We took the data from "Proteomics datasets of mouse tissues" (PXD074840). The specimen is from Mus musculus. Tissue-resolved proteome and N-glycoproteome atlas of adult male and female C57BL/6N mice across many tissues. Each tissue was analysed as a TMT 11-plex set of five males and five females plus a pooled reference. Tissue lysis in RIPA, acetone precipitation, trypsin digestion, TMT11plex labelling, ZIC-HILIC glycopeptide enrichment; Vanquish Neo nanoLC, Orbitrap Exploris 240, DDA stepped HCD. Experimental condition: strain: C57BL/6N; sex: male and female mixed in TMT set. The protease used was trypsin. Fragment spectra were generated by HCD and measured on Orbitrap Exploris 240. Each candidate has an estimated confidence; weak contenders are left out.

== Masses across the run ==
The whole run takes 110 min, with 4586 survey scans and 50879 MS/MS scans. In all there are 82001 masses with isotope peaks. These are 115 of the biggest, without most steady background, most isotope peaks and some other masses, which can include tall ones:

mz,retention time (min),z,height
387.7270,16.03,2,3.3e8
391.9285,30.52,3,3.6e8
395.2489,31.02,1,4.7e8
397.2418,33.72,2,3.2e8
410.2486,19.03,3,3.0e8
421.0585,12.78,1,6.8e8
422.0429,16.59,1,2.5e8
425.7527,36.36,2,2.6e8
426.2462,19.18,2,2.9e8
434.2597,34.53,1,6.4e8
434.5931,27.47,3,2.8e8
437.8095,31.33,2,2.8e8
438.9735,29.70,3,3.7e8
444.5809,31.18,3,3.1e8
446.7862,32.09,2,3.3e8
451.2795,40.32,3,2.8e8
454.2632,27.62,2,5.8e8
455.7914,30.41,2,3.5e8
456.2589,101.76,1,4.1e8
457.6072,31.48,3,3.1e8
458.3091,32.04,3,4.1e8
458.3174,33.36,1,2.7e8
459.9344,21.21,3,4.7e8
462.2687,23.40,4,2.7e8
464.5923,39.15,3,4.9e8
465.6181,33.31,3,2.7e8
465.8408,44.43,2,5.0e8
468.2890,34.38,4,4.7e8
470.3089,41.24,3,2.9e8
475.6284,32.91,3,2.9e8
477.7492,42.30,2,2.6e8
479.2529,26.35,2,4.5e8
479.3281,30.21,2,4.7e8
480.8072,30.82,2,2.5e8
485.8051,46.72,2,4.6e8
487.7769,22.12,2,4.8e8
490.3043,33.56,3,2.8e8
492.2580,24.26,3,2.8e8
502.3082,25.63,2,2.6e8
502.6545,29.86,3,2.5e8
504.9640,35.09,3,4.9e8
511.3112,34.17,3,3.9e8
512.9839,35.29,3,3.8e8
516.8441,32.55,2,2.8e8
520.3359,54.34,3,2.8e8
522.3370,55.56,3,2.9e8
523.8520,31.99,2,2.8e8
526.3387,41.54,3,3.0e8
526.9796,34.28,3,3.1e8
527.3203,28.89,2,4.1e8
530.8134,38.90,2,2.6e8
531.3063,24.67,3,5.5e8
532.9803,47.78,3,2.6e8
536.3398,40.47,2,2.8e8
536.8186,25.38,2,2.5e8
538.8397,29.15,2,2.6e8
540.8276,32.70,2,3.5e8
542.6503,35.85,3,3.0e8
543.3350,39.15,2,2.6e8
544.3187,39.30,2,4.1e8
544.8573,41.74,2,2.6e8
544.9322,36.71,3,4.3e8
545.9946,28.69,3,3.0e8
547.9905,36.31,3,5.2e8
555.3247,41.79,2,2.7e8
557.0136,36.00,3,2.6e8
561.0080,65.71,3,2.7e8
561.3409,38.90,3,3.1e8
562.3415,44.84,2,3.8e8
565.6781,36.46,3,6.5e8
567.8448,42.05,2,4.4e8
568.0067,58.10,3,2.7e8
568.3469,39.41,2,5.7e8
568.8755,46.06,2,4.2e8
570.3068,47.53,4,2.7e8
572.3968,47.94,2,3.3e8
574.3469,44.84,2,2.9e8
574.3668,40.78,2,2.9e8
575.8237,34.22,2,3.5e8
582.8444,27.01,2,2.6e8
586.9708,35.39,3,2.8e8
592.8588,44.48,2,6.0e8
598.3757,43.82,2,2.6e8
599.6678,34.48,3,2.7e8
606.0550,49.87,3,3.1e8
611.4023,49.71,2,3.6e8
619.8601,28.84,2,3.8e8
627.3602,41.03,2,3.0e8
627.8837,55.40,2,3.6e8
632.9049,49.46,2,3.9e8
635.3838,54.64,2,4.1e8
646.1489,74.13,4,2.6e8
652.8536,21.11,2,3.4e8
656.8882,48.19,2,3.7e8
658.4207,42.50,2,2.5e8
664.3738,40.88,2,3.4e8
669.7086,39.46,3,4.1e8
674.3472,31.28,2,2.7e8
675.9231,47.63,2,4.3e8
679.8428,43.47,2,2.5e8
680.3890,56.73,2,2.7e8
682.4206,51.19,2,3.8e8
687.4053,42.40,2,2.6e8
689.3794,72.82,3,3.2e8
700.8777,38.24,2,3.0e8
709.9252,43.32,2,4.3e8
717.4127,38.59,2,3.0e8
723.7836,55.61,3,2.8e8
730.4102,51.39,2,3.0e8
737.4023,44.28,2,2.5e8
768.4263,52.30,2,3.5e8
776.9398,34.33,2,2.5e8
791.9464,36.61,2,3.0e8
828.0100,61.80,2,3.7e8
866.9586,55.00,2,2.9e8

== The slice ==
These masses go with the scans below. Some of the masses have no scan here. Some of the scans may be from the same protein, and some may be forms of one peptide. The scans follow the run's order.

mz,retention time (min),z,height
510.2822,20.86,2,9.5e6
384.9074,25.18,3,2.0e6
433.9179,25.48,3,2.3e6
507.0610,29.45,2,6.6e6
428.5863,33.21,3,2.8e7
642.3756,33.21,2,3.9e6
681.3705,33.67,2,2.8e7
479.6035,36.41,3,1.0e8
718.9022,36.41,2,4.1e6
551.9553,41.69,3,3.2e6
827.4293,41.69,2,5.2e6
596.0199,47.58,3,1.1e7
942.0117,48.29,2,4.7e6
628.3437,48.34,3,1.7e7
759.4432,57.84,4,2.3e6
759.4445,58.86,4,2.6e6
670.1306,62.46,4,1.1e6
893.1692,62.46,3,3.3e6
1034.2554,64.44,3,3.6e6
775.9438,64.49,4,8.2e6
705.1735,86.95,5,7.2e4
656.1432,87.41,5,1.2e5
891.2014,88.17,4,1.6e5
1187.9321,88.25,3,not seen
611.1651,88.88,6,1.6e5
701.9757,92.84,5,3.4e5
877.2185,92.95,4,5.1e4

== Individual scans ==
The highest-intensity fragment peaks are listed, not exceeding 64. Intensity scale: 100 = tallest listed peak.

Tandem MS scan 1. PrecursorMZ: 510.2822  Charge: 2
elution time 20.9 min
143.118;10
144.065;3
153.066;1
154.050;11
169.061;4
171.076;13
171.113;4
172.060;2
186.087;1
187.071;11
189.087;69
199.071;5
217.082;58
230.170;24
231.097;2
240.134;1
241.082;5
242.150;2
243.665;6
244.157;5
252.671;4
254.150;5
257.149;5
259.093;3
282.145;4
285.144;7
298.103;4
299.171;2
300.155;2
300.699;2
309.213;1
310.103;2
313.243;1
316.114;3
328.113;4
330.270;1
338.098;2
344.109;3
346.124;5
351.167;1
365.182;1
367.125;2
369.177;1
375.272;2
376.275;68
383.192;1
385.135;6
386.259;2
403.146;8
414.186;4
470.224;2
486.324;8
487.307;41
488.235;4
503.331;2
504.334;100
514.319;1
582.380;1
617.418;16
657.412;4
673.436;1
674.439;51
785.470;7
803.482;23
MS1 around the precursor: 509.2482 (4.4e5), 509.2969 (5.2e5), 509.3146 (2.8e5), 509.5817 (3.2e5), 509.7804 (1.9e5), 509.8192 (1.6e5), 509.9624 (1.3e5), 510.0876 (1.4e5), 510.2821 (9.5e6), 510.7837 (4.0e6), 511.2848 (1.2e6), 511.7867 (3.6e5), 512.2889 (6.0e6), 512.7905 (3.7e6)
Rank 1: SEEGLQK[TMT6plex]
Match confidence: near certain, 98%
From: 11-beta-hydroxysteroid dehydrogenase 1 (Hsd11b1, P50172)
Marked peaks: GL-28 internal (143.118), EG-18 internal (169.061), GL internal (171.113), EG internal (187.071), a2 (189.087), b2-18 (199.071), b2 (217.082), cleaved tag (230.170), EE-28 internal (231.097), EE-18 internal (241.082), LQ internal (242.150), EE internal (259.093), EGL-18 internal (282.145), EEG-18 internal (298.103), GLQ internal (299.171), EGL internal (300.155), EEG internal (316.114), b3-18 (328.113), b3 (346.124), y1 (376.275), b4-18 (385.135), b4 (403.146), y2-18 (486.324), y2-17 (487.307), y2 (504.334), y3 (617.418), y4-17 (657.412), y4 (674.439), y5-18 (785.470), y5 (803.482)

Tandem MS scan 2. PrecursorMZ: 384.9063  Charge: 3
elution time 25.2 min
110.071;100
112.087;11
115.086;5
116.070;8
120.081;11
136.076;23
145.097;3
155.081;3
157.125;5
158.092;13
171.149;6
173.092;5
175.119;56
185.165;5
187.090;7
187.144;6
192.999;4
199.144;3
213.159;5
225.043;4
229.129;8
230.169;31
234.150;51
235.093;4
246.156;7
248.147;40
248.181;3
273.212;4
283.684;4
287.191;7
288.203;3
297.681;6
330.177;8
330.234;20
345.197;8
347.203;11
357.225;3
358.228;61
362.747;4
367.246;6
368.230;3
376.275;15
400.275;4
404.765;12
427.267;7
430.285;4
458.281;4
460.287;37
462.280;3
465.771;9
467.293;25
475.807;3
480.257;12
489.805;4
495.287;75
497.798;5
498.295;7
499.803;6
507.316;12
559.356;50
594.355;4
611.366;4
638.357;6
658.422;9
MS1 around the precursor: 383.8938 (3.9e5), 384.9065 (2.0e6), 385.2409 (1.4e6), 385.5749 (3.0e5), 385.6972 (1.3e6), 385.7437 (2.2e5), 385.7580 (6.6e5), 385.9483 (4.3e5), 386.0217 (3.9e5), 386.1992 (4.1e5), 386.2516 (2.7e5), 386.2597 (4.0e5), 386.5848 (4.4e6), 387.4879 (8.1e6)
Rank 1: [TMT6plex]-GAHVVLTAR
Match confidence: near certain, 99%
From: 11-beta-hydroxysteroid dehydrogenase 1 (Hsd11b1, P50172)
Marked peaks: H immonium (110.071), R-17 immonium (112.087), TA-28 internal (145.097), TA-18 internal (155.081), y1-17 (158.092), VV-28 internal (171.149), TA internal (173.092), y1 (175.119), VL-28 internal (185.165), VV internal (199.144), VL internal (213.159), y2-17 (229.129), cleaved tag (230.169), y2 (246.156), b3^2+ (248.147), b1 (287.191), b4^2+ (297.681), y3-17 (330.177), a2 (330.234), y3 (347.203), b2 (358.228), y4 (460.287), a3 (467.293), b8^2+ (489.805), b3 (495.287), y5 (559.356), b4 (594.355), y6 (658.422)

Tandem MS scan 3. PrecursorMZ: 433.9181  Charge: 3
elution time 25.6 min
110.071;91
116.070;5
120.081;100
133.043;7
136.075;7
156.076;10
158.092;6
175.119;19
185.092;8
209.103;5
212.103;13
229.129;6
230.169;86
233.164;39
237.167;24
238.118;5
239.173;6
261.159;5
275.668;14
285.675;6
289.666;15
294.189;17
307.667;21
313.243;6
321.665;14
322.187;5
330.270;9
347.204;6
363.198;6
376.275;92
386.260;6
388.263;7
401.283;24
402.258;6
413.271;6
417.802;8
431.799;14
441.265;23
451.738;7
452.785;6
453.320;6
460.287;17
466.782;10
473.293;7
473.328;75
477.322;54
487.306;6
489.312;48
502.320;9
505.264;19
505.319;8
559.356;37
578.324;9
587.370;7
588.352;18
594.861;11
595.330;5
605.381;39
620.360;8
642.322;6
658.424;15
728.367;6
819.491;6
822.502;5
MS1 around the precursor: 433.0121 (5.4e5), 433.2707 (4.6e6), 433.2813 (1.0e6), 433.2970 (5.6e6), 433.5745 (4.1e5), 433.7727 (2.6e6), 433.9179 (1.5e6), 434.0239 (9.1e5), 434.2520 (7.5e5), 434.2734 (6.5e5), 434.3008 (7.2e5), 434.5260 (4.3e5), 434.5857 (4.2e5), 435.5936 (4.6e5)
Compared with scan 2, the neutral mass is about 147.04 Da heavier. Recurring here: scan 2's y1, y3, y4, y5 and y6. Shifted by that mass, divided by the ion's charge: that scan's b2 to 505.264 (b3 here), b3 to 642.322 (b4 here), b3^2+ to 321.665 (b4^2+ here).
Rank 1: [TMT6plex]-M[Oxidation]GAHVVLTAR
Match confidence: near certain, 99%
From: 11-beta-hydroxysteroid dehydrogenase 1 (Hsd11b1, P50172)
Marked peaks: H immonium (110.071), y1-17 (158.092), y1 (175.119), y2-17 (229.129), cleaved tag (230.169), b4^2+ (321.665), y3 (347.204), b3-64 (441.265), y4 (460.287), b3 (505.264), y5 (559.356), b4-64 (578.324), b4 (642.322), y6 (658.424)

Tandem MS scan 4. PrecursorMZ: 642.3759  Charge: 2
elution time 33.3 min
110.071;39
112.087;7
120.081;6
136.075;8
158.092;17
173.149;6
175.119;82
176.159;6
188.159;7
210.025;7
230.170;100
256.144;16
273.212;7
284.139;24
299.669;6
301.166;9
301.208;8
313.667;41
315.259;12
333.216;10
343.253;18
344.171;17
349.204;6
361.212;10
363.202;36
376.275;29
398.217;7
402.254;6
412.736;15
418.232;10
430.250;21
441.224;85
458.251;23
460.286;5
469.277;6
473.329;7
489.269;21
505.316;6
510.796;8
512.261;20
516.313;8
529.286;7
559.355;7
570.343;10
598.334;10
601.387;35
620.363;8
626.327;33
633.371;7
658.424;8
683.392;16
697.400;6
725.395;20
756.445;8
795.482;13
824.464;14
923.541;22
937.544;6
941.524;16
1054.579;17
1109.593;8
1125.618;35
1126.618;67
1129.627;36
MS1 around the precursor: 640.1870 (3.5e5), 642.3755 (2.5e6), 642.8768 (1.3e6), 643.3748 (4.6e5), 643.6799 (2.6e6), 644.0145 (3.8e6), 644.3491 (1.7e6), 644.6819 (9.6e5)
Compared with scan 3, this peptide measures about 16.00 Da lighter. The peaks in common include that scan's y1, y4, y5 and y6. Moved by the same mass: scan 3's b3 to 489.269, b4 to 626.327.
Rank 1: [TMT6plex]-MGAHVVLTAR
Match confidence: near certain, 99%
From: 11-beta-hydroxysteroid dehydrogenase 1 (Hsd11b1, P50172)
Marked peaks: H immonium (110.071), R-17 immonium (112.087), y1-17 (158.092), y1 (175.119), cleaved tag (230.170), a1 (333.216), b1 (361.212), b5^2+ (363.202), b6^2+ (412.736), b2 (418.232), y4 (460.286), b7^2+ (469.277), b3 (489.269), b8-18^2+ (510.796), y5 (559.355), a4 (598.334), b4 (626.327), parent-18^2+ (633.371), y6 (658.424), a5 (697.400), b5 (725.395), y7 (795.482), b6 (824.464), y9 (923.541), b7 (937.544)

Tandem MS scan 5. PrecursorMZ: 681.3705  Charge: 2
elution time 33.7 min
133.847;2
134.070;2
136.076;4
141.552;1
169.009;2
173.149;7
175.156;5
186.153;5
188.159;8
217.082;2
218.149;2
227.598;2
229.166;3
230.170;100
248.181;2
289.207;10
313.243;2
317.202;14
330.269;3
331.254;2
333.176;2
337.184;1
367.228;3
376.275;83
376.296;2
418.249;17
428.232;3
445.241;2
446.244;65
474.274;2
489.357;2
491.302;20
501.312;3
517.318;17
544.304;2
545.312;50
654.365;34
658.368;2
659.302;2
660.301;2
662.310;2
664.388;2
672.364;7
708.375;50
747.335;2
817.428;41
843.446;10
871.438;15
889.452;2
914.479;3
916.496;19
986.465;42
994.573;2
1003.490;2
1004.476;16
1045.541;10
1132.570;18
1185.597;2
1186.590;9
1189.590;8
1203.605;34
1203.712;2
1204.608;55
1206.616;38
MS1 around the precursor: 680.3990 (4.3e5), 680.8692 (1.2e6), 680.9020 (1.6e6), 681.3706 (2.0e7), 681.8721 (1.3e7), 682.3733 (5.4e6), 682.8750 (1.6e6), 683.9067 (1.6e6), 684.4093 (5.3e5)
Rank 1: [TMT6plex]-SEVYYDK[TMT6plex]
Match confidence: near certain, 99%
From: 11-beta-hydroxysteroid dehydrogenase 1 (Hsd11b1, P50172)
Marked peaks: Y immonium (136.076), cleaved tag (230.170), a1 (289.207), b1 (317.202), y1 (376.275), a2 (418.249), b2-18 (428.232), b2 (446.244), y2-17 (474.274), y2 (491.302), a3 (517.318), b3 (545.312), y3 (654.365), parent-18^2+ (672.364), b4 (708.375), y4 (817.428), a5 (843.446), b5 (871.438), y5 (916.496), b6 (986.465), y6 (1045.541)

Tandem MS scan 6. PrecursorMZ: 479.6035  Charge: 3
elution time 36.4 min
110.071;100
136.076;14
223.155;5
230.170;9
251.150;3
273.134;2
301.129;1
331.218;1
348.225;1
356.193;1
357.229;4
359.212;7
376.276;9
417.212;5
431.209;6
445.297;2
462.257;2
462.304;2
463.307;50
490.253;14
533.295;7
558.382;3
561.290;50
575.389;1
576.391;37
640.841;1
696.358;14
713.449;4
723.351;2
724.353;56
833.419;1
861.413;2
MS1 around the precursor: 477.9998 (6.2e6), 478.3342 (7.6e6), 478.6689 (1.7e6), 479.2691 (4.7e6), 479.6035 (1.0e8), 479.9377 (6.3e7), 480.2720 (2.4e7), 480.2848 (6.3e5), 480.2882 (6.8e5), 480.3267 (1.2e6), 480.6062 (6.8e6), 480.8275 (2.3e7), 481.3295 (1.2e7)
Rank 1: [TMT6plex]-EMAYHLSK[TMT6plex]
Match confidence: near certain, 99%
From: 11-beta-hydroxysteroid dehydrogenase 1 (Hsd11b1, P50172)
Marked peaks: H immonium (110.071), Y immonium (136.076), y2-18^2+ (223.155), cleaved tag (230.170), HL internal (251.150), YH-28 internal (273.134), YH internal (301.129), a1 (331.218), y4-18^2+ (348.225), y4^2+ (357.229), b1 (359.212), y1 (376.276), b5^2+ (431.209), y2-18 (445.297), a2 (462.257), y2 (463.307), b2 (490.253), a3 (533.295), y3-18 (558.382), b3 (561.290), y3 (576.391), a4 (696.358), y4 (713.449), b4 (724.353), a5 (833.419), b5 (861.413)

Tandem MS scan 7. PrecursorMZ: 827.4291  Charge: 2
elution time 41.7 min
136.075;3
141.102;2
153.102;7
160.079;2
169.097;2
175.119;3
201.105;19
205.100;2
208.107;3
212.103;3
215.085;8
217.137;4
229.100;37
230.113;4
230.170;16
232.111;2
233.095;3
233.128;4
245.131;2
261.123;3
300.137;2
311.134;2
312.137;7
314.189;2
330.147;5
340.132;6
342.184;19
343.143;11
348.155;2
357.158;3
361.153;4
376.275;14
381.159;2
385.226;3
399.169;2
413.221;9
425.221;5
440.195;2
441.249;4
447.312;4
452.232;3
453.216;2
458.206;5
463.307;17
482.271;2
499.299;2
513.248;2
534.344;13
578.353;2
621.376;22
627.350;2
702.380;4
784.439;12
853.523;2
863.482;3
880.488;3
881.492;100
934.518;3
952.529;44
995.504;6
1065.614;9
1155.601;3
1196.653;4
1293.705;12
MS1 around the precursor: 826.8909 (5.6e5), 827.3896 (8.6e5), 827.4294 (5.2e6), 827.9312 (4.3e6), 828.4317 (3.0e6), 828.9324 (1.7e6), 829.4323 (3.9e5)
Rank 1: MTQPMIAPYSASK[TMT6plex]
Match confidence: near certain, 99%
From: 11-beta-hydroxysteroid dehydrogenase 1 (Hsd11b1, P50172)
Marked peaks: Y immonium (136.075), AP-28 internal (141.102), AP internal (169.097), PM-28 internal (201.105), a2 (205.100), TQ-18 internal (212.103), b2-18 (215.085), MI-28 internal (217.137), PM internal (229.100), TQ internal (230.113), cleaved tag (230.170), b2 (233.095), PY-28 internal (233.128), MI internal (245.131), PY internal (261.123), PYS-18 internal (330.147), PMI internal (342.184), b3-18 (343.143), PYS internal (348.155), QPM internal (357.158), b3 (361.153), y1 (376.275), PMIA internal (413.221), b4-18 (440.195), y6^2+ (441.249), b4 (458.206), y2 (463.307), y3 (534.344), y4 (621.376), y11-18^2+ (702.380), y5 (784.439), y6-18 (863.482), y6 (881.492), y7-18 (934.518), y7 (952.529), y8 (1065.614), y9 (1196.653), y10 (1293.705)

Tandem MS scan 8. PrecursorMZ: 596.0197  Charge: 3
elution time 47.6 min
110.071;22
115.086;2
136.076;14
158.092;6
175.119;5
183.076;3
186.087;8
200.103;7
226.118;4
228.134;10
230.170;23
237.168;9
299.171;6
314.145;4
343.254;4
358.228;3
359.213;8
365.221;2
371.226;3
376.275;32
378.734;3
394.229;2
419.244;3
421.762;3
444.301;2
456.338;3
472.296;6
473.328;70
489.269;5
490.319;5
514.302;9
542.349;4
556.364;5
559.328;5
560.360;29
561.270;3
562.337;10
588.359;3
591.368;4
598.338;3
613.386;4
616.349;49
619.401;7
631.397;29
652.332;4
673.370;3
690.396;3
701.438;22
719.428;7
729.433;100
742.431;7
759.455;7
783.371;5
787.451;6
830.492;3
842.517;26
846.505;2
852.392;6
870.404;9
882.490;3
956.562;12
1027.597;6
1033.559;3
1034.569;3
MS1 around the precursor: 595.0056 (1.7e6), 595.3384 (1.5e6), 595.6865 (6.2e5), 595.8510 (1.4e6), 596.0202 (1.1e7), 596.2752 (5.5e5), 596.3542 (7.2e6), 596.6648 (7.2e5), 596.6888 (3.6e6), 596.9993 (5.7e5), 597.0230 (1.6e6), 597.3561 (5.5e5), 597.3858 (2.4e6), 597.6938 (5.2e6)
Rank 1: [TMT6plex]-EISGIINAQASPK[TMT6plex]
Match confidence: near certain, 99%
From: 11-beta-hydroxysteroid dehydrogenase 1 (Hsd11b1, P50172)
Marked peaks: NA-28 internal (158.092), NA internal (186.087), AQ internal (200.103), IN internal (228.134), cleaved tag (230.170), y2^2+ (237.168), INA internal (299.171), NAQ internal (314.145), b1 (359.213), y5-18^2+ (371.226), y1 (376.275), a2 (444.301), b2 (472.296), y2 (473.328), y3-18 (542.349), b3 (559.328), y3 (560.360), b4-18 (598.338), y4-18 (613.386), b4 (616.349), y4 (631.397), a5 (701.438), b5 (729.433), y5-17 (742.431), y5 (759.455), y6 (830.492), b6 (842.517), b7 (956.562), b8 (1027.597)
Probably co-isolated: [TMT6plex]-INVYYNEATGGK[TMT6plex], charge 3, m/z 596.33; its peaks: y3 (490.319), b3 (556.364), y4 (591.368), b4 (719.428), b5 (882.490)

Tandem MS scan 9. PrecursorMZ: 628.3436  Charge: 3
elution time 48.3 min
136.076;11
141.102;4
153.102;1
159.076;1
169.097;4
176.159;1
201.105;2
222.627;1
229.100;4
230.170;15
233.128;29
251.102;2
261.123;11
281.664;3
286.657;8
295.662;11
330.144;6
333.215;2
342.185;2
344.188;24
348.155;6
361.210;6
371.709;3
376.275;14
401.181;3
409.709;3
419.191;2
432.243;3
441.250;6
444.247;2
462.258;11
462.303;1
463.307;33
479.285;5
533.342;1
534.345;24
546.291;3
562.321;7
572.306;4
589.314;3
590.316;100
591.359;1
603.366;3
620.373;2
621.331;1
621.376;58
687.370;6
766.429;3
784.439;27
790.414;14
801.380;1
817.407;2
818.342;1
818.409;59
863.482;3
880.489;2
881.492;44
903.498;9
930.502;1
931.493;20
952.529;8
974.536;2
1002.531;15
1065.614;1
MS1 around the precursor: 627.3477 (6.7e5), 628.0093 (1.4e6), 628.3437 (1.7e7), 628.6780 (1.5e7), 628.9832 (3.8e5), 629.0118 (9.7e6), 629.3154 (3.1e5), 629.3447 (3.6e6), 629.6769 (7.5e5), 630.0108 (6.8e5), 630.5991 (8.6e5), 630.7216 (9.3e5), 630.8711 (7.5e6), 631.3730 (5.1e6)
Compared with scan 7, the neutral mass is about 229.17 Da heavier. The peaks in common include scan 7's y2, y3, y4, y5, y6, y6^2+, y7 and y8. Shifted by that mass: that scan's b2 to 462.258, b3 to 590.316, b4 to 687.370.
Rank 1: [TMT6plex]-MTQPMIAPYSASK[TMT6plex]
Match confidence: near certain, 99%
From: 11-beta-hydroxysteroid dehydrogenase 1 (Hsd11b1, P50172)
Marked peaks: Y immonium (136.076), AP-28 internal (141.102), SA internal (159.076), AP internal (169.097), PM-28 internal (201.105), PM internal (229.100), cleaved tag (230.170), PY-28 internal (233.128), YS internal (251.102), PY internal (261.123), PYS-18 internal (330.144), a1 (333.215), PMI internal (342.185), PYS internal (348.155), b1 (361.210), y1 (376.275), APYS internal (419.191), y6-18^2+ (432.243), y6^2+ (441.250), b2-18 (444.247), b2 (462.258), y2 (463.307), y3 (534.345), a3 (562.321), b3-18 (572.306), b3 (590.316), y4-18 (603.366), y4 (621.376), b4 (687.370), y5-18 (766.429), y5 (784.439), a5 (790.414), b5-17 (801.380), b5 (818.409), y6-18 (863.482), y6 (881.492), a6 (903.498), b6 (931.493), y7 (952.529), a7 (974.536), b7 (1002.531), y8 (1065.614)

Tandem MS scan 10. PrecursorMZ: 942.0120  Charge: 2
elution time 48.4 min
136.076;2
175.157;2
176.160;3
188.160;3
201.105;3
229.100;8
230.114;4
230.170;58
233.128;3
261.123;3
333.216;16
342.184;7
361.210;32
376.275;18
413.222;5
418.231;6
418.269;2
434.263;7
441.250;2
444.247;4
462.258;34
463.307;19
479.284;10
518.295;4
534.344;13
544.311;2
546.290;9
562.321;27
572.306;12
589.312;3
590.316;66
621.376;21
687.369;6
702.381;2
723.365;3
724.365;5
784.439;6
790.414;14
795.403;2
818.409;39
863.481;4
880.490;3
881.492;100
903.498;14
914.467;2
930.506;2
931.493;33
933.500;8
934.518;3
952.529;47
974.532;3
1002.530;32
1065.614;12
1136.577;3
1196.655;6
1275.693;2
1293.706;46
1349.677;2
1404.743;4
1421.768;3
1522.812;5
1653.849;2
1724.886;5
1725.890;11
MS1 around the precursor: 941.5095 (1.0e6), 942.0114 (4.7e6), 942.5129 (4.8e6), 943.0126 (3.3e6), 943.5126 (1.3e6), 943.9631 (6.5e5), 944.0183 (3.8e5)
Same neutral mass as scan 9, at another charge and at about the same time. Recurring here: scan 9's y2, y3, y4, y5, y6, y6^2+, y7 and y8.
Rank 1: [TMT6plex]-MTQPMIAPYSASK[TMT6plex]
Match confidence: near certain, 99%
From: 11-beta-hydroxysteroid dehydrogenase 1 (Hsd11b1, P50172)
Marked peaks: Y immonium (136.076), PM-28 internal (201.105), PM internal (229.100), TQ internal (230.114), cleaved tag (230.170), PY-28 internal (233.128), PY internal (261.123), a1 (333.216), PMI internal (342.184), b1 (361.210), y1 (376.275), PMIA internal (413.222), a2 (434.263), y6^2+ (441.250), b2-18 (444.247), b2 (462.258), y2 (463.307), y3 (534.344), a3 (562.321), b3-18 (572.306), b3 (590.316), y4 (621.376), b4 (687.369), y11-18^2+ (702.381), y5 (784.439), a5 (790.414), b5 (818.409), y6-18 (863.481), y6 (881.492), a6 (903.498), b6-17 (914.467), b6 (931.493), parent-17^2+ (933.500), y7-18 (934.518), y7 (952.529), a7 (974.532), b7 (1002.530), y8 (1065.614), y9 (1196.655), y10-18 (1275.693), y10 (1293.706), b10 (1349.677), y11-17 (1404.743), y11 (1421.768), y12 (1522.812)

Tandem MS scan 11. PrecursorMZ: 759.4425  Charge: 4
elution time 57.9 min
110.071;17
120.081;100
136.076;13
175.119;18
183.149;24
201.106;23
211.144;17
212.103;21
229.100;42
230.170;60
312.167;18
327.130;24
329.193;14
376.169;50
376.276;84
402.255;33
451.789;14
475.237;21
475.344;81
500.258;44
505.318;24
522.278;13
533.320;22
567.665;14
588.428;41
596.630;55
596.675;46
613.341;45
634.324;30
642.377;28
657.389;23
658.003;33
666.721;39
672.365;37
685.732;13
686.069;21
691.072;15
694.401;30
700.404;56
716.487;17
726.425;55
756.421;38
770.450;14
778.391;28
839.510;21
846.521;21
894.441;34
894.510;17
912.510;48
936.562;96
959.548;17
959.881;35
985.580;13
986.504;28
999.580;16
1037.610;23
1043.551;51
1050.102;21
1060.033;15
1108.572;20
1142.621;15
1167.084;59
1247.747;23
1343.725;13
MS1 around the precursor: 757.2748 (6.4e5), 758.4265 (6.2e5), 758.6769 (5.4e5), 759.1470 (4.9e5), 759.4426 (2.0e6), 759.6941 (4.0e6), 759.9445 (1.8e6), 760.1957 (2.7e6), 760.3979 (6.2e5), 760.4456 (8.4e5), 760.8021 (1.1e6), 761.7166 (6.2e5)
Rank 1: [TMT6plex]-K[TMT6plex]SEVYYDK[TMT6plex]SPLTPILLGNPGR
Match confidence: near certain, 99%
From: 11-beta-hydroxysteroid dehydrogenase 1 (Hsd11b1, P50172)
Marked peaks: Y immonium (136.076), y1 (175.119), cleaved tag (230.170), y3-17 (312.167), y3 (329.193), b3^2+ (402.255), b4^2+ (451.789), y5 (500.258), b5^2+ (533.320), b8^3+ (567.665), b9^3+ (596.675), y6 (613.341), b11^3+ (666.721), b7^2+ (672.365), b12^3+ (700.404), y7 (726.425), b14^3+ (770.450), y8 (839.510), y14^2+ (846.521), b9^2+ (894.510), y9 (936.562), b11^2+ (999.580), y10 (1037.610), b12^2+ (1050.102), y12 (1247.747), b7 (1343.725)

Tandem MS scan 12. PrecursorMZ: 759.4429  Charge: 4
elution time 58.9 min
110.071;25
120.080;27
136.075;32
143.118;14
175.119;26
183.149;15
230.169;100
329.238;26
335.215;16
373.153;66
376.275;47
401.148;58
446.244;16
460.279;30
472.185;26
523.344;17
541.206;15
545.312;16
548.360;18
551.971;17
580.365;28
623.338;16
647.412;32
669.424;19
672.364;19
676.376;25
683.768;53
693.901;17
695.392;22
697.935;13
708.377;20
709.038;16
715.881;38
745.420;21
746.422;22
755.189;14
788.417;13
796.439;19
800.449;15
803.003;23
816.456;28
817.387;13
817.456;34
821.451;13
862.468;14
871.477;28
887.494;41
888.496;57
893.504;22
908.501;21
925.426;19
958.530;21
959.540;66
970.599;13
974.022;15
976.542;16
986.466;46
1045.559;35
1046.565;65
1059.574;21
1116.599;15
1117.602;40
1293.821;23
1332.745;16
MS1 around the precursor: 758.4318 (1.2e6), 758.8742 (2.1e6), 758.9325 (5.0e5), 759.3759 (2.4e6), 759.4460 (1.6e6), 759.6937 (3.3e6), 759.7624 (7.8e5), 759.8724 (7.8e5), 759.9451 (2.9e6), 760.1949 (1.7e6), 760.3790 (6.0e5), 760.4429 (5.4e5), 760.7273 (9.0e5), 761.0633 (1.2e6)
Against scan 5, the neutral mass is about 1673.02 Da heavier. Shared peaks include scan 5's b2, b3, b4, b6 and y1.
Rank 1: [TMT6plex]-SEVYYDK[TMT6plex]SPLTPILLGNPGRK[TMT6plex]
Match confidence: near certain, 99%
From: 11-beta-hydroxysteroid dehydrogenase 1 (Hsd11b1, P50172)
Marked peaks: Y immonium (136.075), cleaved tag (230.169), y4-17^2+ (335.215), y1 (376.275), b2 (446.244), b3 (545.312), y10^2+ (647.412), y4-17 (669.424), b7^2+ (672.364), y15^3+ (683.768), y11^2+ (697.935), b4 (708.377), b8^2+ (715.881), parent-17^4+ (755.189), y13^2+ (803.003), b11-18^2+ (862.468), b11^2+ (871.477), y7 (970.599), b13^2+ (976.542), b6 (986.466), y10 (1293.821)

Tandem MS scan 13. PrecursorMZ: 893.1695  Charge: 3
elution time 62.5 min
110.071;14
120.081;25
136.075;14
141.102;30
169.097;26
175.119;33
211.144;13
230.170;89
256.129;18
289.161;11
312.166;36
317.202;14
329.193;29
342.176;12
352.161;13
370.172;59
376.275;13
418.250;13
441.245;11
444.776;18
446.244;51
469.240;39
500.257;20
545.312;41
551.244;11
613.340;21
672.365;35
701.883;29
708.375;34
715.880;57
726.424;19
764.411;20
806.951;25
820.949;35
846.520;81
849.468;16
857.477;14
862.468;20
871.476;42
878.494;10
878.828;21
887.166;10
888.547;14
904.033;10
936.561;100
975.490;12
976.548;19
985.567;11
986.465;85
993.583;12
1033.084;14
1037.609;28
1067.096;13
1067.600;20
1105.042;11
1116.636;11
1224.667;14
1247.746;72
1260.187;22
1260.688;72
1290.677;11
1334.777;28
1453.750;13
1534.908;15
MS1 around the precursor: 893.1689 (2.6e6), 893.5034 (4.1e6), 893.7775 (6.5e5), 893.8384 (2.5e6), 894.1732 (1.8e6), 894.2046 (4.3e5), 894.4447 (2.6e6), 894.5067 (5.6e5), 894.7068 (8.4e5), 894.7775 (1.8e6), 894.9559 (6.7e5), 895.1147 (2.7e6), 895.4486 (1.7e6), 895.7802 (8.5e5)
Compared with scan 11, this peptide measures about 357.25 Da lighter. Recurring here: that scan's y3, y5, y6, y7, y9, y10, y12 and y14^2+. Moved by the same mass, divided by the ion's charge: scan 11's b7 to 986.465 (b6 here), b9^2+ to 715.880 (b8^2+ here), b11^2+ to 820.949 (b10^2+ here), b12^2+ to 871.476 (b11^2+ here).
Rank 1: [TMT6plex]-SEVYYDK[TMT6plex]SPLTPILLGNPGR
Match confidence: near certain, 99%
From: 11-beta-hydroxysteroid dehydrogenase 1 (Hsd11b1, P50172)
Marked peaks: Y immonium (136.075), y1 (175.119), PL internal (211.144), cleaved tag (230.170), y3-17 (312.166), b1 (317.202), y3 (329.193), a2 (418.250), b2 (446.244), y5 (500.257), b3 (545.312), y6 (613.340), b7^2+ (672.365), b4 (708.375), b8^2+ (715.880), y7 (726.424), b9^2+ (764.411), b10^2+ (820.949), y14^2+ (846.520), b11-18^2+ (862.468), b11^2+ (871.476), parent-18^3+ (887.166), y15^2+ (904.033), y9 (936.561), b13^2+ (976.548), y16^2+ (985.567), b6 (986.465), b14^2+ (1033.084), y10 (1037.609), y17^2+ (1067.096), y17^2+ M+1 (1067.600), y18^2+ (1116.636), y12 (1247.746), y13 (1334.777)

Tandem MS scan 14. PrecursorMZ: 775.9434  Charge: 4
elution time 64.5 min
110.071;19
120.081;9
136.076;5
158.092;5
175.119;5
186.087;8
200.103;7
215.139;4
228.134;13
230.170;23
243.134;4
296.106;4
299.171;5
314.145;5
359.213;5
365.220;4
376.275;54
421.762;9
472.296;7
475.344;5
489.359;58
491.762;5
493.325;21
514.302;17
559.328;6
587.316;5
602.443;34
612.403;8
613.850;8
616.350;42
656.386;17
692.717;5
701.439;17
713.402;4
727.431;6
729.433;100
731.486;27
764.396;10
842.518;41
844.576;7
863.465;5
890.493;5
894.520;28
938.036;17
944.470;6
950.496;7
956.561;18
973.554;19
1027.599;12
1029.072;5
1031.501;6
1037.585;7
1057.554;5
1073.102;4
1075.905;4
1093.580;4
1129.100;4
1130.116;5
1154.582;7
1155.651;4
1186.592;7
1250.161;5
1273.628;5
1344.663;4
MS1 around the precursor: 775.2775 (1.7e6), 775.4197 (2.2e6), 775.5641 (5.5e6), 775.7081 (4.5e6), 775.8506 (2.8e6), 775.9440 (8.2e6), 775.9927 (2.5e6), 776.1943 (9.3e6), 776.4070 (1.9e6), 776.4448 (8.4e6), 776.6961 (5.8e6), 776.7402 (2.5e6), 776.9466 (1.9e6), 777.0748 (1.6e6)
Relative to scan 8, the neutral mass is about 1314.71 Da heavier. Recurring here: scan 8's b2, b3, b4, b5, b6, b7, b8 and y1. Shifted by that mass, divided by the ion's charge: scan 8's y2^2+ to 894.520 (y11^2+ here).
Rank 1: [TMT6plex]-EISGIINAQASPK[TMT6plex]EEC[Carbamidomethyl]ALEIIK[TMT6plex]
Match confidence: near certain, 99%
From: 11-beta-hydroxysteroid dehydrogenase 1 (Hsd11b1, P50172)
Marked peaks: NA-28 internal (158.092), NA internal (186.087), AQ internal (200.103), LE-28 internal (215.139), IN internal (228.134), cleaved tag (230.170), LE internal (243.134), INA internal (299.171), NAQ internal (314.145), b1 (359.213), y1 (376.275), b2 (472.296), y2 (489.359), b3 (559.328), y3 (602.443), b4 (616.350), a5 (701.439), PK[TMT6plex]EE internal (713.402), b5 (729.433), y4 (731.486), b6 (842.518), y5 (844.576), y11^2+ (894.520), y12^2+ (938.036), PK[TMT6plex]EEC[Carbamidomethyl]A internal (944.470), b7 (956.561), y13^2+ (973.554), b8 (1027.599), y14-17^2+ (1029.072), y14^2+ (1037.585), y15^2+ (1073.102), b16^2+ (1093.580), b17^2+ (1129.100), y16^2+ (1130.116), b9 (1155.651), b19^2+ (1250.161)
Probably co-isolated: [TMT6plex]-FMAGQVSFGPWYDHVK[TMT6plex], charge 3, m/z 776.41; its peaks: y2 (475.344), y3 (612.403), y4 (727.431), b5 (764.396), b6 (863.465), y5 (890.493), b7 (950.496), b9 (1154.582)

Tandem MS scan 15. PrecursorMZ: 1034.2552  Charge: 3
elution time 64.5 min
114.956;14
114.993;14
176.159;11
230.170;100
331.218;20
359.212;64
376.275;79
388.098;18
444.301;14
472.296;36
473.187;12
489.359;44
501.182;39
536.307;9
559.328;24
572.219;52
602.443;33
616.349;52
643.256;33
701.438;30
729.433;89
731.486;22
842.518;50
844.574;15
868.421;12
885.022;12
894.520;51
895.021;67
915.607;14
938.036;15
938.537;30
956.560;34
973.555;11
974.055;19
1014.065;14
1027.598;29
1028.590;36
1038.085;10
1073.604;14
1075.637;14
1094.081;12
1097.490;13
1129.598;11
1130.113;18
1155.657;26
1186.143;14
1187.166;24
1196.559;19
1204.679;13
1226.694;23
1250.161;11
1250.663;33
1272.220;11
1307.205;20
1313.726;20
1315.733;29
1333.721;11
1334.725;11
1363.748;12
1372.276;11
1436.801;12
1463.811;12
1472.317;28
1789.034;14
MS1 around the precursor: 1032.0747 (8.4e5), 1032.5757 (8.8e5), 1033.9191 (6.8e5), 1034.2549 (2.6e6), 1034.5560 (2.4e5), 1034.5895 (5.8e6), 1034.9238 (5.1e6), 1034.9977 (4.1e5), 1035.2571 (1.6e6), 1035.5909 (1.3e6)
Same neutral mass as scan 14, at another charge and at about the same time. Shared peaks include scan 14's y1, y2, y3, y4, y5, y11^2+, y12^2+ and y13^2+.
Rank 1: [TMT6plex]-EISGIINAQASPK[TMT6plex]EEC[Carbamidomethyl]ALEIIK[TMT6plex]
Match confidence: near certain, 99%
From: 11-beta-hydroxysteroid dehydrogenase 1 (Hsd11b1, P50172)
Marked peaks: cleaved tag (230.170), a1 (331.218), b1 (359.212), y1 (376.275), a2 (444.301), b2 (472.296), y2 (489.359), b3 (559.328), y3 (602.443), b4 (616.349), a5 (701.438), b5 (729.433), y4 (731.486), b6 (842.518), y5 (844.574), y11^2+ (894.520), y11^2+ M+1 (895.021), y6 (915.607), y12^2+ (938.036), y12^2+ M+1 (938.537), b7 (956.560), y13^2+ (973.555), y13^2+ M+1 (974.055), b8 (1027.598), y7 (1075.637), b9 (1155.657), y8 (1204.679), b10 (1226.694), b19^2+ (1250.161), b19^2+ M+1 (1250.663), b11 (1313.726), y9 (1333.721), y9 M+1 (1334.725)

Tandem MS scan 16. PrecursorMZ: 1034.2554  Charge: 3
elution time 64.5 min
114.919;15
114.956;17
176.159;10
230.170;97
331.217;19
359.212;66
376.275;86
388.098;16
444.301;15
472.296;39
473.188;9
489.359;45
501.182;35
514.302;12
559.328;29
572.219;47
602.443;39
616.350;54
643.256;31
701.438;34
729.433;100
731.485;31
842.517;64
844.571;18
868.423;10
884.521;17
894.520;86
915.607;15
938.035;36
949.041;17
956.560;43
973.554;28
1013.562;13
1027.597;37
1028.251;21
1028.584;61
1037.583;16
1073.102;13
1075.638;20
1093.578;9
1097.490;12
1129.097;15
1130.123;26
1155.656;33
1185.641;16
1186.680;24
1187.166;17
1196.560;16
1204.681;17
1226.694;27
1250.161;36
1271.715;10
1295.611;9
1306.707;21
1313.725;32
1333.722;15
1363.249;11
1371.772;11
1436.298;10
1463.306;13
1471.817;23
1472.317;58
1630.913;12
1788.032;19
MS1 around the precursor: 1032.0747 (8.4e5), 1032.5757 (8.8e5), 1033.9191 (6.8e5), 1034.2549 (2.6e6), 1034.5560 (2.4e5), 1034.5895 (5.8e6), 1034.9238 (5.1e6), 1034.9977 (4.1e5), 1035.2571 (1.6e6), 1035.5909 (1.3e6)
Same neutral mass as scan 14, at another charge and at about the same time. Recurring here: that scan's y4, y5, y11^2+, y12^2+, y13^2+, y14^2+, y15^2+ and y16^2+.
Rank 1: [TMT6plex]-EISGIINAQASPK[TMT6plex]EEC[Carbamidomethyl]ALEIIK[TMT6plex]
Match confidence: near certain, 99%
From: 11-beta-hydroxysteroid dehydrogenase 1 (Hsd11b1, P50172)
Marked peaks: cleaved tag (230.170), a1 (331.217), b1 (359.212), y1 (376.275), a2 (444.301), b2 (472.296), y2 (489.359), b3 (559.328), y3 (602.443), b4 (616.350), a5 (701.438), b5 (729.433), y4 (731.485), b6 (842.517), y5 (844.571), b13^2+ (884.521), y11^2+ (894.520), y6 (915.607), y12^2+ (938.035), b14^2+ (949.041), b7 (956.560), y13^2+ (973.554), b15^2+ (1013.562), b8 (1027.597), parent-18^3+ (1028.251), parent-17^3+ (1028.584), y14^2+ (1037.583), y15^2+ (1073.102), y7 (1075.638), b16^2+ (1093.578), b17^2+ (1129.097), y16^2+ (1130.123), b9 (1155.656), b18^2+ (1185.641), y8 (1204.681), b10 (1226.694), b19^2+ (1250.161), y19^2+ (1271.715), b20^2+ (1306.707), b11 (1313.725), y9 (1333.722), b21^2+ (1363.249), y21^2+ (1371.772), y11 (1788.032)

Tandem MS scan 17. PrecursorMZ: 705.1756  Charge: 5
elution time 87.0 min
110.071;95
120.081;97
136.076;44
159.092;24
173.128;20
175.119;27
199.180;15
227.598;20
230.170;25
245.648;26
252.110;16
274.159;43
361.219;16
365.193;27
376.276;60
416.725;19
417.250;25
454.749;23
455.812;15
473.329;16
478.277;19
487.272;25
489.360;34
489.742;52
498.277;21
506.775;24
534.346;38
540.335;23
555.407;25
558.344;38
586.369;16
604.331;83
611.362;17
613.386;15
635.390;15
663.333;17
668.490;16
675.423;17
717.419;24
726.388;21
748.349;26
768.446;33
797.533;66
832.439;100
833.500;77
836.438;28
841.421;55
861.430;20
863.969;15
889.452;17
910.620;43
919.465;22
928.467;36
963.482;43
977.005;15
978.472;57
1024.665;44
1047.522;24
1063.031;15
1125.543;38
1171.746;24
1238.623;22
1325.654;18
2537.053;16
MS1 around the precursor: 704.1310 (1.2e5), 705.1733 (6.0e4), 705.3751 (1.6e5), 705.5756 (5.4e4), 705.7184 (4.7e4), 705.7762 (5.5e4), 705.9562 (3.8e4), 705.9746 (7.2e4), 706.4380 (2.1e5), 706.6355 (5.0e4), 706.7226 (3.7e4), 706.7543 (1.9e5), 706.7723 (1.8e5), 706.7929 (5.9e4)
Rank 1: [TMT6plex]-LM[Oxidation]GGLDMLILNHITQTSLSLFHDDIHSVR
Match confidence: near certain, 99%
From: 11-beta-hydroxysteroid dehydrogenase 1 (Hsd11b1, P50172)
Marked peaks: H immonium (110.071), F immonium (120.081), y1 (175.119), cleaved tag (230.170), NH internal (252.110), y3 (361.219), LNH internal (365.193), ILNH internal (478.277), y8^2+ (489.742), y4 (498.277), b4-64 (540.335), b4 (604.331), y5 (611.362), y11^2+ (663.333), b5 (717.419), y6 (726.388), b6-64 (768.446), b6 (832.439), y7 (841.421), y16-18^2+ (919.465), y16^2+ (928.467), b7 (963.482), y8 (978.472), y9 (1125.543), y10 (1238.623), y11 (1325.654)

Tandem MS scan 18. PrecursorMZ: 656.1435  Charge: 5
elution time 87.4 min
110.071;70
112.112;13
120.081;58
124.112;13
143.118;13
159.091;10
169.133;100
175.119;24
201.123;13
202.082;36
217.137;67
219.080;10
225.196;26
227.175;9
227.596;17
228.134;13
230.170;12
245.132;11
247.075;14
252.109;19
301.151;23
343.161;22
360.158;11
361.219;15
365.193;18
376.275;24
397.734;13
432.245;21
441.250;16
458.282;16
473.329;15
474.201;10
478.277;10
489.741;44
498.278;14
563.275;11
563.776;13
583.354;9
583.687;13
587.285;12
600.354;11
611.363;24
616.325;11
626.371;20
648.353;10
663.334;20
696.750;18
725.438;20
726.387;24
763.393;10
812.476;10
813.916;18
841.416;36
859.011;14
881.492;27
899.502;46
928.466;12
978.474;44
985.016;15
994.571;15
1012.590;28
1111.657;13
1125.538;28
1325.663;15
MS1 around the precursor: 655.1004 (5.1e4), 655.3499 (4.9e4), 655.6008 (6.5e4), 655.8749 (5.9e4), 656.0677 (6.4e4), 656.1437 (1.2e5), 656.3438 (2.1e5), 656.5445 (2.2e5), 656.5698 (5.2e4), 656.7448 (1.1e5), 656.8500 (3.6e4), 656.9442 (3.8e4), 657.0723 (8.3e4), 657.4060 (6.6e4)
Relative to scan 17, this peptide measures about 245.16 Da lighter. Recurring here: that scan's y6, y7, y8, y8^2+, y9, y11, y11^2+ and y16^2+. Moved by the same mass: scan 17's b6 to 587.285.
Rank 1: LMGGLDMLILNHITQTSLSLFHDDIHSVR
Match confidence: near certain, 99%
From: 11-beta-hydroxysteroid dehydrogenase 1 (Hsd11b1, P50172)
Marked peaks: H immonium (110.071), F immonium (120.081), y1 (175.119), SL internal (201.123), a2 (217.137), DM-28 internal (219.080), LI internal (227.175), LN internal (228.134), b2 (245.132), DM internal (247.075), NH internal (252.109), GGLD internal (343.161), LDM internal (360.158), y3 (361.219), LNH internal (365.193), ILNH internal (478.277), y8^2+ (489.741), y4 (498.278), y9^2+ (563.275), y9^2+ M+1 (563.776), b6 (587.285), y5 (611.363), y11^2+ (663.334), y6 (726.387), y13^2+ (763.393), y14^2+ (813.916), y7 (841.416), y16^2+ (928.466), y8 (978.474), y17^2+ (985.016), y9 (1125.538), y11 (1325.663)

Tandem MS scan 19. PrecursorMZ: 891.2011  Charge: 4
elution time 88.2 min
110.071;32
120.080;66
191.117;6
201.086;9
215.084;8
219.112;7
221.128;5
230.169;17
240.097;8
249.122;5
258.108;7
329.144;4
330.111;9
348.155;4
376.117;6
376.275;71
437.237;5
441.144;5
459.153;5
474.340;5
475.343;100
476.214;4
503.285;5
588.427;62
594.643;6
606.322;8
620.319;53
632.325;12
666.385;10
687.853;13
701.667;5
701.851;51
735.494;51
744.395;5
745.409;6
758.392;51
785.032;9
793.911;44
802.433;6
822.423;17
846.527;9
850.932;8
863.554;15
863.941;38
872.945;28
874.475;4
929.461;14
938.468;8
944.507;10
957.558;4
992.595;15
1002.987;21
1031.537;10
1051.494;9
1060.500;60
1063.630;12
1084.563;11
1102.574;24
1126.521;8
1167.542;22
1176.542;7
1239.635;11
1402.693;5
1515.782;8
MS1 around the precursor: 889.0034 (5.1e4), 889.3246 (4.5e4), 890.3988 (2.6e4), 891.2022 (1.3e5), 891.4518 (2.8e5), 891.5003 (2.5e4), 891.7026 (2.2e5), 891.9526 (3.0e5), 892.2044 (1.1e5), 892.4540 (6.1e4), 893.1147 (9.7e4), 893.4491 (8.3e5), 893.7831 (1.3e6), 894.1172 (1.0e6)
Rank 1: [TMT6plex]-C[Carbamidomethyl]LELGAASAHYIAGTMEDMTFAEQFIVK[TMT6plex]
Match confidence: near certain, 99%
From: 11-beta-hydroxysteroid dehydrogenase 1 (Hsd11b1, P50172)
Marked peaks: H immonium (110.071), F immonium (120.080), FA-28 internal (191.117), AE internal (201.086), FA internal (219.112), TF-28 internal (221.128), cleaved tag (230.169), EQ-18 internal (240.097), TF internal (249.122), EQ internal (258.108), AEQ internal (329.144), FAE internal (348.155), MED internal (376.117), y1 (376.275), y2 (475.343), FAEQ internal (476.214), b2 (503.285), y3 (588.427), b10^2+ (620.319), b3 (632.325), b11^2+ (701.851), y4 (735.494), b4 (745.409), b12^2+ (758.392), b13^2+ (793.911), b5 (802.433), b14^2+ (822.423), y5-17 (846.527), y5 (863.554), b15-18^2+ (863.941), b15^2+ (872.945), b16-18^2+ (929.461), b16^2+ (938.468), b7 (944.507), y6 (992.595), b17^2+ (1002.987), b8 (1031.537), b18-18^2+ (1051.494), b18^2+ (1060.500), y7 (1063.630), b9-18 (1084.563), b9 (1102.574), b20-18^2+ (1167.542), b20^2+ (1176.542), b10 (1239.635), b11 (1402.693), b12 (1515.782)

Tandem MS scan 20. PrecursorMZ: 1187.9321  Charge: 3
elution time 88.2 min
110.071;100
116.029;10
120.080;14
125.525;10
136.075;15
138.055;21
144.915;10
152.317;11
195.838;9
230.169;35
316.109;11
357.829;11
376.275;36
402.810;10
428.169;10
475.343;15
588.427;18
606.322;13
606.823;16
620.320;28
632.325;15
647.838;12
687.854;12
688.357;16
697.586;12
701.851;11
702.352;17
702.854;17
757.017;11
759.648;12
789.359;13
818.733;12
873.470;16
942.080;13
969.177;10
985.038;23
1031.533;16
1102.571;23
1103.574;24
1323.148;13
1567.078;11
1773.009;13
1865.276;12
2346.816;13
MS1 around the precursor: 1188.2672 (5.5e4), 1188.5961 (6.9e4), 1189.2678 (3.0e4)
The same neutral mass as scan 19, in a different charge state and at about the same time. The peaks in common include that scan's b3, b8, b9, b10^2+, b11^2+, y1, y2 and y3.
Rank 1: [TMT6plex]-C[Carbamidomethyl]LELGAASAHYIAGTMEDMTFAEQFIVK[TMT6plex]
Match confidence: very likely, 90%
From: 11-beta-hydroxysteroid dehydrogenase 1 (Hsd11b1, P50172)
Marked peaks: H immonium (110.071), F immonium (120.080), Y immonium (136.075), cleaved tag (230.169), y1 (376.275), y2 (475.343), y3 (588.427), b10^2+ (620.320), b3 (632.325), b11^2+ (701.851), b11^2+ M+1 (702.352), b11^2+ M+2 (702.854), b6 (873.470), b8 (1031.533), b9 (1102.571), b9 M+1 (1103.574)

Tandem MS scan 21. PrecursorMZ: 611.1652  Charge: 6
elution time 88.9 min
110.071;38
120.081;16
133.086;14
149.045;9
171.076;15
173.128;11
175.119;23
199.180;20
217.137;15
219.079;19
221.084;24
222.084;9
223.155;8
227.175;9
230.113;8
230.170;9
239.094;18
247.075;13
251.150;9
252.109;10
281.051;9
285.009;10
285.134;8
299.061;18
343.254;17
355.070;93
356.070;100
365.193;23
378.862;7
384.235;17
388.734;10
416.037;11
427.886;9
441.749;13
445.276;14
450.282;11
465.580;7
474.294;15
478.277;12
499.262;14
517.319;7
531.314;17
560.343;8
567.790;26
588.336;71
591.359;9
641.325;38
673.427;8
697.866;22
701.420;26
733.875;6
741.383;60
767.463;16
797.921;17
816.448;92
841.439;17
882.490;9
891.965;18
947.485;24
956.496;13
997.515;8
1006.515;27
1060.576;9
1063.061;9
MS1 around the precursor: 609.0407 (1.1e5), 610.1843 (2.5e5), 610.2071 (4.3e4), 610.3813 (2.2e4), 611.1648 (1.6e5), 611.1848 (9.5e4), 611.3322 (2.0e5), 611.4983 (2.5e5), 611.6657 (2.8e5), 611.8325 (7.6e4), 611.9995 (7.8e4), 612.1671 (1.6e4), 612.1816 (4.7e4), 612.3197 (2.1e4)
Rank 1: [TMT6plex]-LMGGLDMLILNHITQTSLSLFHDDIHSVRR
Match confidence: near certain, 99%
From: 11-beta-hydroxysteroid dehydrogenase 1 (Hsd11b1, P50172)
Marked peaks: H immonium (110.071), F immonium (120.081), y1 (175.119), LI-28 internal (199.180), DM-28 internal (219.079), HI-28 internal (223.155), LI internal (227.175), TQ internal (230.113), cleaved tag (230.170), DM internal (247.075), HI internal (251.150), NH internal (252.109), FH internal (285.134), b1 (343.254), LNH internal (365.193), y9^3+ (378.862), y6^2+ (384.235), y10^3+ (427.886), y7^2+ (441.749), y11^3+ (465.580), b2 (474.294), ILNH internal (478.277), y8^2+ (499.262), y4 (517.319), b3 (531.314), a4 (560.343), y9^2+ (567.790), b4 (588.336), y10^2+ (641.325), a5 (673.427), y11^2+ (697.866), b5 (701.420), y12^2+ (741.383), y6 (767.463), y13^2+ (797.921), b6 (816.448), y14^2+ (841.439), y7 (882.490), y15^2+ (891.965), b7 (947.485), y8 (997.515), y17^2+ (1006.515), b8 (1060.576), y18^2+ (1063.061)

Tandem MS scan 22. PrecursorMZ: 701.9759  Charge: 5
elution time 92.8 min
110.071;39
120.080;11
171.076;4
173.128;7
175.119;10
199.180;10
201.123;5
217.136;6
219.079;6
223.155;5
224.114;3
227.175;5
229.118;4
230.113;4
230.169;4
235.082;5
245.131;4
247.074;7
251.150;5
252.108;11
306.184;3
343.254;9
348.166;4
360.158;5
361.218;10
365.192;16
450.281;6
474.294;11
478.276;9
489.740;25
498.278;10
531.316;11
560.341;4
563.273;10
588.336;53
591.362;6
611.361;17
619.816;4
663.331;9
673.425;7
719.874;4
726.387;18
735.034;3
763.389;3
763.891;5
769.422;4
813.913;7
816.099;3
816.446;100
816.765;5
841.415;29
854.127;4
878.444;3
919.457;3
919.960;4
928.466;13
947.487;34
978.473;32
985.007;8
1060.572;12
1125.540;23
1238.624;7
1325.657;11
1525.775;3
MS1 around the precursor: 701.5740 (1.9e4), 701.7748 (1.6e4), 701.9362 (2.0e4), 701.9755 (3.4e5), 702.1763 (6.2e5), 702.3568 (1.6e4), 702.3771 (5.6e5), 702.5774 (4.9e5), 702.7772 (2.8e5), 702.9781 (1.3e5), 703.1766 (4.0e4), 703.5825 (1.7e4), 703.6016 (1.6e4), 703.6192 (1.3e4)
Compared with scan 18, the neutral mass is about 229.16 Da heavier. The peaks in common include scan 18's y9, y9^2+, y11, y11^2+, y13^2+, y14^2+, y16^2+ and y17^2+. Shifted by that mass: that scan's b2 to 474.294, b6 to 816.446.
Rank 1: [TMT6plex]-LMGGLDMLILNHITQTSLSLFHDDIHSVR
Match confidence: near certain, 99%
From: 11-beta-hydroxysteroid dehydrogenase 1 (Hsd11b1, P50172)
Marked peaks: H immonium (110.071), F immonium (120.080), SL-28 internal (173.128), y1 (175.119), LI-28 internal (199.180), SL internal (201.123), ML-28 internal (217.136), DM-28 internal (219.079), HI-28 internal (223.155), NH-28 internal (224.114), LI internal (227.175), LD internal (229.118), TQ internal (230.113), cleaved tag (230.169), ML internal (245.131), DM internal (247.074), HI internal (251.150), NH internal (252.108), y5^2+ (306.184), b1 (343.254), LDM internal (360.158), y3 (361.218), LNH internal (365.192), b2 (474.294), ILNH internal (478.276), y8^2+ (489.740), y4 (498.278), b3 (531.316), a4 (560.341), y9^2+ (563.273), b4 (588.336), y5 (611.361), y10^2+ (619.816), y11^2+ (663.331), y12^2+ (719.874), y6 (726.387), y13^2+ (763.389), y13^2+ M+1 (763.891), b12^2+ (769.422), y14^2+ (813.913), y21^3+ (816.099), b6 (816.446), y7 (841.415), y16-18^2+ (919.457), y16-17^2+ (919.960), y16^2+ (928.466), b7 (947.487), y8 (978.473), y17^2+ (985.007), b8 (1060.572), y9 (1125.540), y10 (1238.624), y11 (1325.657), y13 (1525.775)

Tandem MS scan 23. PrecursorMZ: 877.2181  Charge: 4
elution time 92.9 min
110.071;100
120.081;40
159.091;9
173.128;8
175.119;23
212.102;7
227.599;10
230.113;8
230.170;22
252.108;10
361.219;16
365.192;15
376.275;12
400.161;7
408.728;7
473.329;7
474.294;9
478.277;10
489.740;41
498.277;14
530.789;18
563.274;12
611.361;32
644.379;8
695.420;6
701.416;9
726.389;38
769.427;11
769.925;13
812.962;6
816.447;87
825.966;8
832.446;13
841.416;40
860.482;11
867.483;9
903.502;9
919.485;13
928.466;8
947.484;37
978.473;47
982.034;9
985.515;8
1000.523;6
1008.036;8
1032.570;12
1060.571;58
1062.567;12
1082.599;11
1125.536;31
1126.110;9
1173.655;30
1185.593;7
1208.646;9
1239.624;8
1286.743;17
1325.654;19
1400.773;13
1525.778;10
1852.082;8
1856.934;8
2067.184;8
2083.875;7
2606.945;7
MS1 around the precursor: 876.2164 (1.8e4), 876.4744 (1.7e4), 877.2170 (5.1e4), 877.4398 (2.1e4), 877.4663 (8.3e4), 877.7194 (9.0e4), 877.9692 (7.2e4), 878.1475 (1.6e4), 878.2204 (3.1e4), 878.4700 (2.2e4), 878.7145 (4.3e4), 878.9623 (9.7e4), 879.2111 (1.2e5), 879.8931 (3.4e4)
The same neutral mass as scan 22, in a different charge state and at about the same time. Recurring here: that scan's y7, y8, y8^2+, y9, y9^2+, y11, y13 and y16^2+.
Rank 1: [TMT6plex]-LMGGLDMLILNHITQTSLSLFHDDIHSVR
Match confidence: near certain, 99%
From: 11-beta-hydroxysteroid dehydrogenase 1 (Hsd11b1, P50172)
Marked peaks: H immonium (110.071), F immonium (120.081), y1 (175.119), TQ-18 internal (212.102), TQ internal (230.113), cleaved tag (230.170), NH internal (252.108), y3 (361.219), LNH internal (365.192), FHD internal (400.161), b2 (474.294), ILNH internal (478.277), y8^2+ (489.740), y4 (498.277), y9^2+ (563.274), y5 (611.361), b5 (701.416), y6 (726.389), b12^2+ (769.427), b12^2+ M+1 (769.925), b6 (816.447), b13^2+ (825.966), y7 (841.416), b14-18^2+ (867.483), y16^2+ (928.466), b7 (947.484), y8 (978.473), b16-18^2+ (982.034), a8 (1032.570), b8 (1060.571), y9 (1125.536), b19-17^2+ (1126.110), b9 (1173.655), b10 (1286.743), y11 (1325.654), b11 (1400.773), y13 (1525.778)

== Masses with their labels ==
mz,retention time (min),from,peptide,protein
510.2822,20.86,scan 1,SEEGLQK[TMT6plex],Hsd11b1
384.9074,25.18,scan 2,[TMT6plex]-GAHVVLTAR,Hsd11b1
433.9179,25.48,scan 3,[TMT6plex]-M[Oxidation]GAHVVLTAR,Hsd11b1
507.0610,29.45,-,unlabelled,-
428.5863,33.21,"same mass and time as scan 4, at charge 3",[TMT6plex]-MGAHVVLTAR,Hsd11b1
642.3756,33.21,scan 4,[TMT6plex]-MGAHVVLTAR,Hsd11b1
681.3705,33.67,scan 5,[TMT6plex]-SEVYYDK[TMT6plex],Hsd11b1
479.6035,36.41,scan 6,[TMT6plex]-EMAYHLSK[TMT6plex],Hsd11b1
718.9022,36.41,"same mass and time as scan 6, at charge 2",[TMT6plex]-EMAYHLSK[TMT6plex],Hsd11b1
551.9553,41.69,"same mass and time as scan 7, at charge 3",MTQPMIAPYSASK[TMT6plex],Hsd11b1
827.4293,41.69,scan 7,MTQPMIAPYSASK[TMT6plex],Hsd11b1
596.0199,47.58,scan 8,[TMT6plex]-EISGIINAQASPK[TMT6plex],Hsd11b1
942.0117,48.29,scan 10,[TMT6plex]-MTQPMIAPYSASK[TMT6plex],Hsd11b1
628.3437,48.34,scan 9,[TMT6plex]-MTQPMIAPYSASK[TMT6plex],Hsd11b1
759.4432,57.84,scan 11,[TMT6plex]-K[TMT6plex]SEVYYDK[TMT6plex]SPLTPILLGNPGR,Hsd11b1
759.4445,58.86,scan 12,[TMT6plex]-SEVYYDK[TMT6plex]SPLTPILLGNPGRK[TMT6plex],Hsd11b1
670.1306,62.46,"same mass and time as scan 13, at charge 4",[TMT6plex]-SEVYYDK[TMT6plex]SPLTPILLGNPGR,Hsd11b1
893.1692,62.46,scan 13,[TMT6plex]-SEVYYDK[TMT6plex]SPLTPILLGNPGR,Hsd11b1
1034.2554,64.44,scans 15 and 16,[TMT6plex]-EISGIINAQASPK[TMT6plex]EEC[Carbamidomethyl]ALEIIK[TMT6plex],Hsd11b1
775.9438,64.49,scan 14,[TMT6plex]-EISGIINAQASPK[TMT6plex]EEC[Carbamidomethyl]ALEIIK[TMT6plex],Hsd11b1
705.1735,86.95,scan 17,[TMT6plex]-LM[Oxidation]GGLDMLILNHITQTSLSLFHDDIHSVR,Hsd11b1
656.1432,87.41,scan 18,LMGGLDMLILNHITQTSLSLFHDDIHSVR,Hsd11b1
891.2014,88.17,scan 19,[TMT6plex]-C[Carbamidomethyl]LELGAASAHYIAGTMEDMTFAEQFIVK[TMT6plex],Hsd11b1
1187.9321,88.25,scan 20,[TMT6plex]-C[Carbamidomethyl]LELGAASAHYIAGTMEDMTFAEQFIVK[TMT6plex],Hsd11b1
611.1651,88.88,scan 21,[TMT6plex]-LMGGLDMLILNHITQTSLSLFHDDIHSVRR,Hsd11b1
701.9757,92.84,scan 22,[TMT6plex]-LMGGLDMLILNHITQTSLSLFHDDIHSVR,Hsd11b1
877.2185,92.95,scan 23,[TMT6plex]-LMGGLDMLILNHITQTSLSLFHDDIHSVR,Hsd11b1

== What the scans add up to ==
- Scans 1, 2, 3, 4, 5, 6, 7, 8, 9, 10, 11, 12, 13, 14, 15, 16, 17, 18, 19, 20, 21, 22 and 23: 14 peptides of 11-beta-hydroxysteroid dehydrogenase 1 (Hsd11b1, P50172). These scans cover residues 49-73, 78-105, 109-138, 175-187, 226-247 and 253-274 of its 292 residues.